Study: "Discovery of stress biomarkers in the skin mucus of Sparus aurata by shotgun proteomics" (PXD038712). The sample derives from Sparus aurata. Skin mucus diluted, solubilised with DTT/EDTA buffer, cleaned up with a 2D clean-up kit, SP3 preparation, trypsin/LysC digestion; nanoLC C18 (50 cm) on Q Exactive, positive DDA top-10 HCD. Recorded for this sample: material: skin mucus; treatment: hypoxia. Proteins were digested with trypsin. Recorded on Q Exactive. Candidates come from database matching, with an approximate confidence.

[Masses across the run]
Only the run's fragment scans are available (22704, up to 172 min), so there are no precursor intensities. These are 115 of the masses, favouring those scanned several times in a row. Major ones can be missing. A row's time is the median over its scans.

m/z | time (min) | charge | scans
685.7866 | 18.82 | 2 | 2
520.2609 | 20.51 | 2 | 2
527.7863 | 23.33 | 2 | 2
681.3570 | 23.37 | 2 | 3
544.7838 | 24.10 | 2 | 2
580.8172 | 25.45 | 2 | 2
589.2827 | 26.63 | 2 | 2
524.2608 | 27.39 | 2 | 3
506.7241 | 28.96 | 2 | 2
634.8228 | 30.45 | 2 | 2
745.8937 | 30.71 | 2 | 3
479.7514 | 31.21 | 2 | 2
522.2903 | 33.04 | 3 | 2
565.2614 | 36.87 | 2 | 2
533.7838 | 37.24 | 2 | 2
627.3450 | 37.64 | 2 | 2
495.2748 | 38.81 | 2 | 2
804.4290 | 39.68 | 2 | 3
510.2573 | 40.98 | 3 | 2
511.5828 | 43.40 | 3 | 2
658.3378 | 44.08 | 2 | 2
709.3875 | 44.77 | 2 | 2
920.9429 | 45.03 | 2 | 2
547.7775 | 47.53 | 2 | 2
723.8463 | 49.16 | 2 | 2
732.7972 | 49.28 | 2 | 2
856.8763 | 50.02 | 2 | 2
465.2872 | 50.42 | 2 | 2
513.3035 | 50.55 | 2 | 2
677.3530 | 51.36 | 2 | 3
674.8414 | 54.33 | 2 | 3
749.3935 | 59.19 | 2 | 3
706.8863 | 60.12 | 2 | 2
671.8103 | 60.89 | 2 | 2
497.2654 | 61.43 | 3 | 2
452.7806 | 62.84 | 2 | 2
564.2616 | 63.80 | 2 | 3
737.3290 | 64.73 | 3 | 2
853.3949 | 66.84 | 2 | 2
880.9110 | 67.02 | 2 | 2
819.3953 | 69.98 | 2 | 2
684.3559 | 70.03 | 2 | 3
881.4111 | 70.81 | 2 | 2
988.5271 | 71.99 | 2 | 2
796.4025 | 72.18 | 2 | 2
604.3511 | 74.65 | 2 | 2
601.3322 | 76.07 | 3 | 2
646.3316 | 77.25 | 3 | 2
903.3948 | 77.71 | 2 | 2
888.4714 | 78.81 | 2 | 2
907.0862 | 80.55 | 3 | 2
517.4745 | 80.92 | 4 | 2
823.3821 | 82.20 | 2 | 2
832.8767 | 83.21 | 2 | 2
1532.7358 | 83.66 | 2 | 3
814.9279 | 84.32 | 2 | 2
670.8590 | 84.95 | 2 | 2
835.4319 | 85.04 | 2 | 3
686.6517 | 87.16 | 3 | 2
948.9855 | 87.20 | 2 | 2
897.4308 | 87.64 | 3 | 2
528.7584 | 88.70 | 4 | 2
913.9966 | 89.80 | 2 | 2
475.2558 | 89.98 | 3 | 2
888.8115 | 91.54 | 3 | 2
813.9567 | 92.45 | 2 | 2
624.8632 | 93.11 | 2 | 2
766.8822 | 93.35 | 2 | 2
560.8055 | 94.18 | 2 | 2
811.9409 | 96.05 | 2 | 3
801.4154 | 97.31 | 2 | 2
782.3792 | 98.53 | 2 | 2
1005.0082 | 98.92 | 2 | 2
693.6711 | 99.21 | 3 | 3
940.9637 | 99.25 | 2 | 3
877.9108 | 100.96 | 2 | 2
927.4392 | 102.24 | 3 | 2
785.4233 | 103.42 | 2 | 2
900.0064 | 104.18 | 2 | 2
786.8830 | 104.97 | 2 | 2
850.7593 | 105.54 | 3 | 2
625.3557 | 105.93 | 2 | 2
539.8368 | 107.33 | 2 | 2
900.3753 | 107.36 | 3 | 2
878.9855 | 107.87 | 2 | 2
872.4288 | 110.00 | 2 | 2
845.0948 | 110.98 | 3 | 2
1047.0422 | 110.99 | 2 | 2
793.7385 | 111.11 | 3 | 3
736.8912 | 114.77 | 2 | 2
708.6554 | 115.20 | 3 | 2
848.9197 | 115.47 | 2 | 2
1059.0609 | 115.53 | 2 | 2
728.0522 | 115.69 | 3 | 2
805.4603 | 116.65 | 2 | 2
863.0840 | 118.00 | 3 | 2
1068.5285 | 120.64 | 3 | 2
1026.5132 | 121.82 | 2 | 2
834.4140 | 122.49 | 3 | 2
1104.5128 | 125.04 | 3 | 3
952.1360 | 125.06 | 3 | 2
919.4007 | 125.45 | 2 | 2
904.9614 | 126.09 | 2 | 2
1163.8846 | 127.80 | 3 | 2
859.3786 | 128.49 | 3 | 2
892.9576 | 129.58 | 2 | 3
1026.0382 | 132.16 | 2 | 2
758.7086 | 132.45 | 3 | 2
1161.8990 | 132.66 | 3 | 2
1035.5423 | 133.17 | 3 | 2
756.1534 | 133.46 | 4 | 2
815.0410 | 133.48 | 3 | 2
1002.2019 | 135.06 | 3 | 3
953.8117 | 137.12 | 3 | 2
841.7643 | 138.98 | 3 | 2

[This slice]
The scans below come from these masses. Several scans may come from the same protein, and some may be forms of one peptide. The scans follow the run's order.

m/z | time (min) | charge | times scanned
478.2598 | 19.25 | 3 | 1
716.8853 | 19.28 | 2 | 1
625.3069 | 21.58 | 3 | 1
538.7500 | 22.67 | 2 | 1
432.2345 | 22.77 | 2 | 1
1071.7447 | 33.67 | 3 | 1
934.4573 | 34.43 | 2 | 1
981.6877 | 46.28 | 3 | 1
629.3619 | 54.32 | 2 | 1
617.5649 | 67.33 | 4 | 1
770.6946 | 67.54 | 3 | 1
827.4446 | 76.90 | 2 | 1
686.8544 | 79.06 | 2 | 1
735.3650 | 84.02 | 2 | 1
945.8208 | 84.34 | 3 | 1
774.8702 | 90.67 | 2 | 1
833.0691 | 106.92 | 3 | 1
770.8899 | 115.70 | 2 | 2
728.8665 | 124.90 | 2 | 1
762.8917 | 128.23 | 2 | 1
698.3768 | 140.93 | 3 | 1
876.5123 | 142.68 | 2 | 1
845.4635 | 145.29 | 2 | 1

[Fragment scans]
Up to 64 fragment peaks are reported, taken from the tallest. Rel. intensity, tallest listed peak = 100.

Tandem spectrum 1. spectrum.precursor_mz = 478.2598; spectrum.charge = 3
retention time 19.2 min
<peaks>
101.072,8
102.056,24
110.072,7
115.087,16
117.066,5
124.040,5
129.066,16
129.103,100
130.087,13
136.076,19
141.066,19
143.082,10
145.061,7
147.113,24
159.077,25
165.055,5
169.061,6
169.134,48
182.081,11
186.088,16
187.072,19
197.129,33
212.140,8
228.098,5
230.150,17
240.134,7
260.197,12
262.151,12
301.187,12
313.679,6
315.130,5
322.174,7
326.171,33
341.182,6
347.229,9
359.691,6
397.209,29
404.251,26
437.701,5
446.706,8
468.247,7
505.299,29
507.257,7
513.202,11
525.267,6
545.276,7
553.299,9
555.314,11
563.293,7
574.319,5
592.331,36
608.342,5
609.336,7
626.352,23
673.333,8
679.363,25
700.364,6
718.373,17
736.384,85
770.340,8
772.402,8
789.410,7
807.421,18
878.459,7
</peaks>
ID: TKPVEAAGSSTGSIK, probability 0.99
Source protein: Cortactin (CTTN, A0A671XRS5)
Annotation:
y_1	147.113
y_2	260.197
y_3	347.229
y_4	404.251
y_5	505.299
y_6	592.331
y_7	679.363
y_8	736.384
y_9	807.421
y_10	878.459
b_2	230.150
b_5	555.314
b_6	626.352
b_6^2	313.679
y_1-18	129.103
y_1-17	130.087
y_6-18	574.319
y_8-18	718.373
y_8-18^2	359.691
y_9-18	789.410
y_12-17^2	545.276
b_2-18	212.140
b_6-18	608.342
internal-PVE	326.171
internal-PVEA	397.209
internal-PVEAA	468.247
internal-PVEAAG	525.267
imm(E)	102.056

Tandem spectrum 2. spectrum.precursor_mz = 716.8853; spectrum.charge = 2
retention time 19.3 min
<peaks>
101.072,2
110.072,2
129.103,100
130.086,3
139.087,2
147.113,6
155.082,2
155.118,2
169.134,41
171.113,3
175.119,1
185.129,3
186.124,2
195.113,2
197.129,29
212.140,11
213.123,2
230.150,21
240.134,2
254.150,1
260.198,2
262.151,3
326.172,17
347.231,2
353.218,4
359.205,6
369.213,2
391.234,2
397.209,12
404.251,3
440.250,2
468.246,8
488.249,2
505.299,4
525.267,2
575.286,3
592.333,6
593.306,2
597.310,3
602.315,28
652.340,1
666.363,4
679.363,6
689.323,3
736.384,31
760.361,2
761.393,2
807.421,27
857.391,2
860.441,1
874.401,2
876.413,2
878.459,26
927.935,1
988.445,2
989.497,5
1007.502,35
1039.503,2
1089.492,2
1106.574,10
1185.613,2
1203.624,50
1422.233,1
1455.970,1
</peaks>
Same neutral mass as scan 1, in a different charge state and at about the same time. Shared peaks include that scan's y_3, y_4, y_5, y_6, y_7, y_8, y_9 and y_10.
ID: TKPVEAAGSSTGSIK, probability 0.99
Source protein: Cortactin (CTTN, A0A671XRS5)
Annotation:
y_1	147.113
y_2	260.198
y_3	347.231
y_4	404.251
y_5	505.299
y_6	592.333
y_7	679.363
y_8	736.384
y_9	807.421
y_10	878.459
y_11	1007.502
y_12	1106.574
y_13	1203.624
y_13^2	602.315
y_14^2	666.363
b_2	230.150
y_1-18	129.103
y_1-17	130.086
y_10-18	860.441
y_11-18	989.497
y_13-18	1185.613
y_13-18^2	593.306
b_2-18	212.140
b_2-17	213.123
internal-PV-28	169.134
internal-PV	197.129
internal-PVE	326.172
internal-PVEA	397.209
internal-PVEAA	468.246
internal-PVEAAG	525.267

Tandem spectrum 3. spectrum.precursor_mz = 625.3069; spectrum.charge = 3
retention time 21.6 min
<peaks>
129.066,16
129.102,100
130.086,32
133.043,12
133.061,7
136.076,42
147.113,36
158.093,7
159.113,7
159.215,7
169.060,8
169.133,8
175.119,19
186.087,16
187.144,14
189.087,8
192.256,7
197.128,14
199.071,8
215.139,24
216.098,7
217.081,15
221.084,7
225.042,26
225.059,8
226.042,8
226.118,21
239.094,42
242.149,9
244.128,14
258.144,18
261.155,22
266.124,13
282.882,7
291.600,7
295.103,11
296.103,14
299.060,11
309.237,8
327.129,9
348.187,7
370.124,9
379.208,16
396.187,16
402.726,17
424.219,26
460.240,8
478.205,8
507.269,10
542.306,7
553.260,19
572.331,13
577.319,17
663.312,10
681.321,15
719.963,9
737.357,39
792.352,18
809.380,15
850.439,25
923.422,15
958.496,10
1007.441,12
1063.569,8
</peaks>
ID: LQHQTELTNQQEYNK, probability 0.99
Source protein: non-specific serine/threonine protein kinase (TAOK1, A0A671UI65)
Annotation:
y_1	147.113
y_2	261.155
y_3	424.219
y_4	553.260
y_5	681.321
y_6	809.380
y_7	923.422
b_2	242.149
b_3	379.208
b_4	507.269
b_6	737.357
b_7	850.439
y_1-18	129.102
y_1-17	130.086
y_2-17	244.128
y_5-18	663.312
y_6-17	792.352
y_6-18^2	396.187
y_8-17	1007.441
imm(Y)	136.076

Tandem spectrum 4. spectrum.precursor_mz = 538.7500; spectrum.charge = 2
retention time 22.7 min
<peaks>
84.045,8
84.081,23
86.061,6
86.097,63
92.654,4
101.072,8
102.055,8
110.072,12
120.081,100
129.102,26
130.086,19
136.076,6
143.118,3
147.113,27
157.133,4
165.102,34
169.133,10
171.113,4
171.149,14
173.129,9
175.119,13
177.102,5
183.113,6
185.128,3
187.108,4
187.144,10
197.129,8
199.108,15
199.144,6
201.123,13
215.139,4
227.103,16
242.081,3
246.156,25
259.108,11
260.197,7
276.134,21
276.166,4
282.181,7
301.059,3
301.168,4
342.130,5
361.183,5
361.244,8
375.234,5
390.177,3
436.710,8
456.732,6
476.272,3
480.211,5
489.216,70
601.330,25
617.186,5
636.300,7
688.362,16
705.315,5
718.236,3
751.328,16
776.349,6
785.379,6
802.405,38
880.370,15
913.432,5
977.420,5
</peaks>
ID: VPEDC(+57.02)DTLK, probability 0.99
Source protein: Saxitoxin and tetrodotoxin-binding protein 1-like (LOC115577674, A0A671UWA6)
Annotation:
y_1	147.113
y_2	260.197
y_3	361.244
y_4	476.272
y_5	636.300
y_6	751.328
y_7	880.370
y_8	977.420
y_8^2	489.216
b_2	197.129
y_1-18	129.102
y_1-17	130.086
y_8-18^2	480.211
a_2	169.133
internal-PED	342.130
internal-PEDC(+57.02)D	617.186
internal-PEDC(+57.02)DT	718.236
imm(E-18)	84.045
imm(K-17)	84.081
imm(L/I)	86.097
imm(E)	102.055

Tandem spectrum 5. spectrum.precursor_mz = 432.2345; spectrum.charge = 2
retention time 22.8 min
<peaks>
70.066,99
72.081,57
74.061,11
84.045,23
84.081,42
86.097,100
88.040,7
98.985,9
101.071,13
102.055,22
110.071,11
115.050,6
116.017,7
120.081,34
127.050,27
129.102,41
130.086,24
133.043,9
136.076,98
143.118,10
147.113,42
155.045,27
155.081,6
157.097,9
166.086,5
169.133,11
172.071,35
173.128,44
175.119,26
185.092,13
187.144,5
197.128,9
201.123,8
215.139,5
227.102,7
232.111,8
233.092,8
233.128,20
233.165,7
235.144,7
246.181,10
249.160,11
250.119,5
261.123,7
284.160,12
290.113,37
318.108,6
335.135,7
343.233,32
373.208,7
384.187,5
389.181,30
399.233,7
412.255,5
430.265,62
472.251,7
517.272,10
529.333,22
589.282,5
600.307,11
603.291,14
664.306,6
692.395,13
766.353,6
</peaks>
ID: GNYVSPVK, probability 0.99
Source protein: Pro-cathepsin H (CTSH, A0A671XIB6)
Annotation:
y_1	147.113
y_2	246.181
y_3	343.233
y_4	430.265
y_5	529.333
y_6	692.395
b_2	172.071
b_3	335.135
y_1-18	129.102
y_1-17	130.086
y_4-18	412.255
b_2-17	155.045
b_3-17	318.108
internal-SP-28	157.097
internal-PV-28	169.133
internal-SP	185.092
internal-PV	197.128
internal-VSP	284.160
imm(P)	70.066
imm(V)	72.081
imm(K-17)	84.081
imm(Y)	136.076

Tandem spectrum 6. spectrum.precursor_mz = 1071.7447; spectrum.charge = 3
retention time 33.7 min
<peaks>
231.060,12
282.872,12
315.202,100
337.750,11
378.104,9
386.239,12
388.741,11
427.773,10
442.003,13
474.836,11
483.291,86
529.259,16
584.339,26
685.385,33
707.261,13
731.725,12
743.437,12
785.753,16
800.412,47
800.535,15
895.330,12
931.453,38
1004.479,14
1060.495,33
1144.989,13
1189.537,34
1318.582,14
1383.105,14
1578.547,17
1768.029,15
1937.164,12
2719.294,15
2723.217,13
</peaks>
ID: AAKEESEDEDDDDEDDSEEEMDTTPAPAK, probability 0.90
Source protein: Nucleolin (ncl, A0A671Z3U5)
Annotation:
y_3	315.202
y_4	386.239
y_5	483.291
y_6	584.339
y_7	685.385
y_8	800.412
y_9	931.453
y_10	1060.495
y_11	1189.537
y_12	1318.582
b_5	529.259
b_14	1578.547
internal-DD	231.060

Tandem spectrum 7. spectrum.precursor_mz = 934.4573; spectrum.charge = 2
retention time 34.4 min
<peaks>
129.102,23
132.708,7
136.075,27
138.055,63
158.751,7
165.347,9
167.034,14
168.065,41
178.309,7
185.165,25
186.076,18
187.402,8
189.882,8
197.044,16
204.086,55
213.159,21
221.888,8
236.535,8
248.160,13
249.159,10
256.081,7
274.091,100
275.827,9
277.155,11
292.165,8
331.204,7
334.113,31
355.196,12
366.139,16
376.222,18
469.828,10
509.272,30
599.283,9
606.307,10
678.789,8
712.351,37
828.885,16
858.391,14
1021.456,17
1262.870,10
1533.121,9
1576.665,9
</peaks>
ID: VIYLDDKYHDTQETK, probability 0.90
Source protein: Deoxycytidylate deaminase (LOC115581070, A0A671W2G8)
Annotation:
y_2	248.160
y_5	606.307
y_7	858.391
y_8	1021.456
b_2	213.159
b_3	376.222
y_1-18	129.102
a_2	185.165
imm(Y)	136.075

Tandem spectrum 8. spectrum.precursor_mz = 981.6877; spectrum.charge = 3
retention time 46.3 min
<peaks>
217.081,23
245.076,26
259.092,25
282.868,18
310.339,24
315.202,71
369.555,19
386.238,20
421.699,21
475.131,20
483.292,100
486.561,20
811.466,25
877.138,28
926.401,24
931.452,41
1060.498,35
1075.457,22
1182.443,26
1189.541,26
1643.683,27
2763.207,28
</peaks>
Against scan 6, the neutral mass is about 270.17 Da lighter. Shared peaks include scan 6's y_3, y_4, y_5, y_9, y_10 and y_11. Shifted by that mass: scan 6's b_5 to 259.092 (b_2 here).
ID: EESEDEDDDDEDDSEEEMDTTPAPAK, probability 0.90
Source protein: Nucleolin (ncl, A0A671Z3U5)
Annotation:
y_3	315.202
y_4	386.238
y_5	483.292
y_9	931.452
y_10	1060.498
y_11	1189.541
b_2	259.092
internal-ES	217.081
internal-ED	245.076
internal-DEDD	475.131

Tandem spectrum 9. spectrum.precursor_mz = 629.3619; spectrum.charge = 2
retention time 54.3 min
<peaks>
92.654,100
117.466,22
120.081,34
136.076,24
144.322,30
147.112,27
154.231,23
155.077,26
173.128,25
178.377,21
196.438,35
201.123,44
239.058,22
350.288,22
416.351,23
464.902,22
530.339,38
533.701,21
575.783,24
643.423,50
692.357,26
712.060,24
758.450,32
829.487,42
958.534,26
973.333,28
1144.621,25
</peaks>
ID: LSVEADIGGLKR, probability 0.99
Source protein: Keratin, type I cytoskeletal 13-like (LOC115575999, A0A671WD09) (or a close relative)
Annotation:
y_5	530.339
y_6	643.423
y_7	758.450
y_8	829.487
y_9	958.534
y_11	1144.621
b_2	201.123
a_2	173.128

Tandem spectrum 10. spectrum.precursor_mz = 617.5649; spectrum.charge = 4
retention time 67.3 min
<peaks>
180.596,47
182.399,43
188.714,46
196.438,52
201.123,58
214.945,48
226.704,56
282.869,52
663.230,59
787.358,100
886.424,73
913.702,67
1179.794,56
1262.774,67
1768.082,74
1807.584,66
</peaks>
ID: unidentified

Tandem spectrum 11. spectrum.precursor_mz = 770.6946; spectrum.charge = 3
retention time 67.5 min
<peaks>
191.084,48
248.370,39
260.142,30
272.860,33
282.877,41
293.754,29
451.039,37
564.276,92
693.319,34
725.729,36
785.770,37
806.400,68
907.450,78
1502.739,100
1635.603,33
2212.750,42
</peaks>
ID: MSSENMKPQEQLTLEPYER, probability 0.90
Source protein: rRNA 2'-O-methyltransferase fibrillarin (FBL, A0A671TUD9)
Annotation:
y_4	564.276
y_5	693.319
y_6	806.400
y_7	907.450
y_12	1502.739
a_2	191.084
internal-MK	260.142

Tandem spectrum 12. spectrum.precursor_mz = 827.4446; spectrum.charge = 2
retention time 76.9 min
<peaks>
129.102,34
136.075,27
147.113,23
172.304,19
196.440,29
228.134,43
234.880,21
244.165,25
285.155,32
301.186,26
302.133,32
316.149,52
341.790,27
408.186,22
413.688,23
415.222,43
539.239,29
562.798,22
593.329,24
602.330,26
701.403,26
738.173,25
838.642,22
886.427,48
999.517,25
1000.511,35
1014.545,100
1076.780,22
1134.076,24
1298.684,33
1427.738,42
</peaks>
ID: VQGASVLLDQDIGNPK, probability 0.99
Source protein: F-box protein 22 (FBXO22, A0A671WF76)
Annotation:
y_1	147.113
y_2	244.165
y_4	415.222
y_8	886.427
y_9	999.517
y_12	1298.684
b_2	228.134
b_3	285.155
y_1-18	129.102

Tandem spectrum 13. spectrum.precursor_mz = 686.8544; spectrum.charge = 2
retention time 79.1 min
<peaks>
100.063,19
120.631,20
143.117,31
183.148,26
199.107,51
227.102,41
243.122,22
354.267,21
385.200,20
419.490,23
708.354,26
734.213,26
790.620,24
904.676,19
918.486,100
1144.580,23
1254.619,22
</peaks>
ID: VEPEPIFIDEGK, probability 0.90
Source protein: Signal transducing adaptor molecule (SH3 domain and ITAM motif) 2 (STAM2, A0A671X2G9)
Annotation:
y_6	708.354
y_8	918.486
y_10	1144.580

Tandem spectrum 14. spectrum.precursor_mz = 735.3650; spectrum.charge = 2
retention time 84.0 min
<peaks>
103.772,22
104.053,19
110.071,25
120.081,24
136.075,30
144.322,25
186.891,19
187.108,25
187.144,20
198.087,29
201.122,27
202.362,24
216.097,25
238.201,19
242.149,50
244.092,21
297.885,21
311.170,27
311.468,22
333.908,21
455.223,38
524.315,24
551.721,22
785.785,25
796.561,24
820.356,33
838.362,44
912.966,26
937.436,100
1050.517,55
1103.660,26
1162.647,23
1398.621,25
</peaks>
ID: ENSHLQEVLQSVS, probability 0.90
Source protein: Protein FAM111A-like (LOC115589220, A0A671UJ99)
Annotation:
b_2	244.092
b_7	838.362
b_8	937.436
b_9	1050.517
y_2-18	187.108
b_7-18	820.356
a_2	216.097
imm(H)	110.071

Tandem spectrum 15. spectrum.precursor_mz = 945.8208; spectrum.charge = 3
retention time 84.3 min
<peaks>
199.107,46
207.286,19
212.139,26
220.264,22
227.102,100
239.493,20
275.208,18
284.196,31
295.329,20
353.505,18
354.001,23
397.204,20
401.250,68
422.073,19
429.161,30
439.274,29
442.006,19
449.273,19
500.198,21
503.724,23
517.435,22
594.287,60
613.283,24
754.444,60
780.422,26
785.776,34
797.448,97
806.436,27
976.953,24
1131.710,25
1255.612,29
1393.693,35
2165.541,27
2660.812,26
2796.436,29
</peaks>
ID: no confident match

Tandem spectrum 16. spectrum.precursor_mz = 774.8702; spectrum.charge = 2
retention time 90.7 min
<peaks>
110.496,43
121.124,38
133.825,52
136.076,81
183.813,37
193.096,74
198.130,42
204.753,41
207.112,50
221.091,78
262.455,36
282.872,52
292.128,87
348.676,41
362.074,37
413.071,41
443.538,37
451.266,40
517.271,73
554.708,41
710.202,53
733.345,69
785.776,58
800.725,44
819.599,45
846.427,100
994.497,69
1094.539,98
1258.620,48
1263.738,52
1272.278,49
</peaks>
ID: GYAYTFITDDQVR, probability 0.99
Source protein: Probable ATP-dependent RNA helicase DDX46 (DDX46, A0A671Y5G7)
Annotation:
y_4	517.271
y_6	733.345
y_7	846.427
y_9	1094.539
b_2	221.091
b_3	292.128
a_2	193.096
imm(Y)	136.076

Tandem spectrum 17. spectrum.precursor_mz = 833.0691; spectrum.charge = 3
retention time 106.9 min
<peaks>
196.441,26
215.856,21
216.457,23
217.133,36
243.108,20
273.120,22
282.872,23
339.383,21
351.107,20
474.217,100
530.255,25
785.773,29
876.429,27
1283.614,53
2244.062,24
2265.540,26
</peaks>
ID: ANSITLC(+57.02)PGATQPFYTTSLPDDK, probability 0.60; none of these, probability 0.40
Source protein: Tripeptidyl-peptidase 2 (TPP2, A0A671TKE1), if the peptide is right
Annotation:
y_4	474.217
y_8	876.429
y_11	1283.614
b_3	273.120

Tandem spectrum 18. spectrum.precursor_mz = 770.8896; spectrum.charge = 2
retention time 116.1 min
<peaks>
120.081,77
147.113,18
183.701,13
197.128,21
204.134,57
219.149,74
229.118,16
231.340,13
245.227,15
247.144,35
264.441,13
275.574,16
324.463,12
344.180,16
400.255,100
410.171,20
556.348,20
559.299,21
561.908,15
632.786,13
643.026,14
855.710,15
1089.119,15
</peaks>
ID: VFFDITM(+15.99)DGVPVGK, probability 0.90
Source protein: Peptidyl-prolyl cis-trans isomerase (LOC115592637, A0A671YJV0)
Annotation:
y_1	147.113
y_2	204.134
y_4	400.255
y_6	556.348
b_2	247.144
a_2	219.149
internal-VP	197.128
internal-DI	229.118
internal-FFD	410.171
imm(F)	120.081

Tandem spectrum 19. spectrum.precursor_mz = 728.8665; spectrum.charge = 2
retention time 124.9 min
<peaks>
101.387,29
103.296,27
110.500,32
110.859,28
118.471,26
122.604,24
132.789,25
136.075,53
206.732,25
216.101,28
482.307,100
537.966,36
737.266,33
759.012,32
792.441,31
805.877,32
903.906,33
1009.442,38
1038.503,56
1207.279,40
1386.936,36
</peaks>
ID: AALYMDFYPPLR, probability 0.90
Source protein: a variant or close relative of Amine oxidase (LOC115589981, A0A671U7Z9)
Annotation:
y_4	482.307
y_6	792.441
y_8	1038.503
imm(Y)	136.075

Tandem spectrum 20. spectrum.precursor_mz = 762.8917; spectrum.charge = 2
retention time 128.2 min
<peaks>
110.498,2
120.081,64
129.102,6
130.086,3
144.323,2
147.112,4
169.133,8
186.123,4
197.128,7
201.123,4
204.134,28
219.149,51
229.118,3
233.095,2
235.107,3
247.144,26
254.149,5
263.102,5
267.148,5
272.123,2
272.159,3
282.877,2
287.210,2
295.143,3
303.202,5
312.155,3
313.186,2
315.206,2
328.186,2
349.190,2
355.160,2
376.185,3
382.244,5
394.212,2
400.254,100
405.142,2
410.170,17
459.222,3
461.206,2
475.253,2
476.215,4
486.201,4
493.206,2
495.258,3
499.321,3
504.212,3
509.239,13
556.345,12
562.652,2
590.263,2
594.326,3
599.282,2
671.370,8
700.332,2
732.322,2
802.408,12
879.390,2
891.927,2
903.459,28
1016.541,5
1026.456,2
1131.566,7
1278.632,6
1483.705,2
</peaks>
Against scan 18, this peptide measures about 16.00 Da lighter. Shared peaks include that scan's b_2, y_1, y_2, y_4 and y_6.
ID: VFFDITMDGVPVGK, probability 0.99
Source protein: Peptidyl-prolyl cis-trans isomerase (LOC115592637, A0A671YJV0)
Annotation:
y_1	147.112
y_2	204.134
y_3	303.202
y_4	400.254
y_5	499.321
y_6	556.345
y_7	671.370
y_8	802.408
y_9	903.459
y_10	1016.541
y_11	1131.566
y_12	1278.632
b_2	247.144
b_3	394.212
b_4	509.239
b_9	1026.456
y_1-18	129.102
y_1-17	130.086
y_2-18	186.123
y_4-18	382.244
a_2	219.149
internal-VP-28	169.133
internal-VP	197.128
internal-DI-28	201.123
internal-DI	229.118
internal-TM	233.095
internal-FD-28	235.107
internal-GVP	254.149
internal-FD	263.102
internal-FF-28	267.148
internal-DGV	272.123
internal-FF	295.143
internal-FDI	376.185
internal-TMDG	405.142
internal-FFD	410.170
internal-DITM	461.206
imm(F)	120.081

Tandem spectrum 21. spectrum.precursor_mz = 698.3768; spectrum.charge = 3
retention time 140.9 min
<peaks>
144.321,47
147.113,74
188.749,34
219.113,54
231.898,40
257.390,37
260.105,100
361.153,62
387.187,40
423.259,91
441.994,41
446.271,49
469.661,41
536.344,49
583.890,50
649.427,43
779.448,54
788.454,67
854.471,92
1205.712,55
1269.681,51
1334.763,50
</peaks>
ID: GDLTMQIEGLKEELIYLK, probability 0.90
Source protein: Keratin, type I cytoskeletal 13-like (LOC115575999, A0A671WD09) (or a close relative)
Annotation:
y_1	147.113
y_3	423.259
y_4	536.344
y_5	649.427
y_10	1205.712
y_11	1334.763
y_13^2	788.454
b_4	387.187
y_13-18^2	779.448
internal-MQ	260.105
internal-TMQ	361.153

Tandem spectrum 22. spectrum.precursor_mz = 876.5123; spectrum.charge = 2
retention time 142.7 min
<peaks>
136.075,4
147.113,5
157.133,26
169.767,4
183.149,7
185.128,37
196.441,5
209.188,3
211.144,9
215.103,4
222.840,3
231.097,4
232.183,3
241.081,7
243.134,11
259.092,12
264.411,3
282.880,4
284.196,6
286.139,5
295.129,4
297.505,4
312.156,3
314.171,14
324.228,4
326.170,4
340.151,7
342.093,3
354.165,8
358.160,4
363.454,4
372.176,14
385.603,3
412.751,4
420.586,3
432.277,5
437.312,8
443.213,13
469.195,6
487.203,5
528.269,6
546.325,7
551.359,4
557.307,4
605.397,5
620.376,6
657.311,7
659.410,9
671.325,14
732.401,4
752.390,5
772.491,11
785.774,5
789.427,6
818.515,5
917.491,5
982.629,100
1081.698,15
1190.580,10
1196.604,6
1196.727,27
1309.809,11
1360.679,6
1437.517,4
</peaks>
ID: ALEELDVPILLNSVVK, probability 0.99
Source protein: Amine oxidase (LOC115589981, A0A671U7Z9)
Annotation:
y_1	147.113
y_4	432.277
y_5	546.325
y_6	659.410
y_7	772.491
y_9	982.629
y_10	1081.698
y_11	1196.727
y_12	1309.809
b_2	185.128
b_3	314.171
b_4	443.213
b_6	671.325
b_7-18	752.390
a_2	157.133
internal-PI-28	183.149
internal-PI	211.144
internal-DV	215.103
internal-EE-28	231.097
internal-EE-18	241.081
internal-LE	243.134
internal-EE	259.092
internal-DVP	312.156
internal-PIL	324.228
internal-ELD-18	340.151
internal-LEE-18	354.165
internal-ELD	358.160
internal-LEE	372.176
internal-PILL	437.312
internal-EELD	487.203
internal-PILLN	551.359

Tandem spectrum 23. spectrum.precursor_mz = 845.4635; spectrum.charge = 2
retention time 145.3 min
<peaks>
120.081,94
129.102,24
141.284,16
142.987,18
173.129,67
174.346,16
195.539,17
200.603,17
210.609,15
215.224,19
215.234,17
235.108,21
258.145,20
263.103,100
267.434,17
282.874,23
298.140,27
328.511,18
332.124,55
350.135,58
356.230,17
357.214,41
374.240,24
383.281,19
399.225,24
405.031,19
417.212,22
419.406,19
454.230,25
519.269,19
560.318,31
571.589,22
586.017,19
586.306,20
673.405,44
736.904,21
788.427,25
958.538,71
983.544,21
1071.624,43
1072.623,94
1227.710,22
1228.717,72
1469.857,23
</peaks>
ID: FDSIGVLGLDLWQVK, probability 0.99
Source protein: Calreticulin (calr3b, A0A671YW03)
Annotation:
y_3	374.240
y_4	560.318
y_5	673.405
y_6	788.427
y_8	958.538
y_9	1071.624
y_11	1227.710
b_2	263.103
b_3	350.135
y_1-18	129.102
y_3-18	356.230
y_3-17	357.214
b_3-18	332.124
a_2	235.108
internal-SIG	258.145
internal-LGLD	399.225
imm(F)	120.081

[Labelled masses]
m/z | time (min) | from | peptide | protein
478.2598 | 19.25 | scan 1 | TKPVEAAGSSTGSIK | CTTN
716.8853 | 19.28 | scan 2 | TKPVEAAGSSTGSIK | CTTN
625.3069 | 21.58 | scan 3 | LQHQTELTNQQEYNK | TAOK1
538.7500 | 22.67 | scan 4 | VPEDC(+57.02)DTLK | Saxitoxin and tetrodotoxin-binding protein 1-like (A0A671UWA6)
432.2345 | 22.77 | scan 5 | GNYVSPVK | CTSH
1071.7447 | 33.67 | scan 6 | AAKEESEDEDDDDEDDSEEEMDTTPAPAK | ncl
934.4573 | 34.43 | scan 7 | VIYLDDKYHDTQETK | Deoxycytidylate deaminase (A0A671W2G8)
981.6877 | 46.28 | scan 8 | EESEDEDDDDEDDSEEEMDTTPAPAK | ncl
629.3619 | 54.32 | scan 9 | LSVEADIGGLKR | Keratin, type I cytoskeletal 13-like (A0A671WD09) (or a close relative)
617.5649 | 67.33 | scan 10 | unknown | -
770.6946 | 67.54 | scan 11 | MSSENMKPQEQLTLEPYER | FBL
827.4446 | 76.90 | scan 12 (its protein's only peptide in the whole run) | VQGASVLLDQDIGNPK | FBXO22 (rests on one peptide)
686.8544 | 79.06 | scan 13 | VEPEPIFIDEGK | STAM2
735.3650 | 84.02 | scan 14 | ENSHLQEVLQSVS | Protein FAM111A-like (A0A671UJ99)
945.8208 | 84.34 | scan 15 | unknown | -
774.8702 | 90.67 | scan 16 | GYAYTFITDDQVR | DDX46
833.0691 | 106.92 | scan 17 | ANSITLC(+57.02)PGATQPFYTTSLPDDK (uncertain) | TPP2, if the peptide is right
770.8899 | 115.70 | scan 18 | VFFDITM(+15.99)DGVPVGK | Peptidyl-prolyl cis-trans isomerase (A0A671YJV0)
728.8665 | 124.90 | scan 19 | AALYMDFYPPLR | a variant or close relative of Amine oxidase (A0A671U7Z9)
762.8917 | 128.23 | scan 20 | VFFDITMDGVPVGK | Peptidyl-prolyl cis-trans isomerase (A0A671YJV0)
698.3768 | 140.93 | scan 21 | GDLTMQIEGLKEELIYLK | Keratin, type I cytoskeletal 13-like (A0A671WD09) (or a close relative)
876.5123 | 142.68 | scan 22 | ALEELDVPILLNSVVK | Amine oxidase (A0A671U7Z9)
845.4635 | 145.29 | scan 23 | FDSIGVLGLDLWQVK | calr3b

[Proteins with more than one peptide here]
- Scans 6 and 8: 2 peptides of Nucleolin (ncl, A0A671Z3U5). These scans cover residues 181-209 of its 694 residues.
- Scans 9 and 21: 2 peptides of Keratin, type I cytoskeletal 13-like (LOC115575999, A0A671WD09). These scans cover residues 183-194 and 204-221 of its 444 residues.
- Scans 19 and 22: 2 peptides of Amine oxidase (LOC115589981, A0A671U7Z9) or of its close relatives.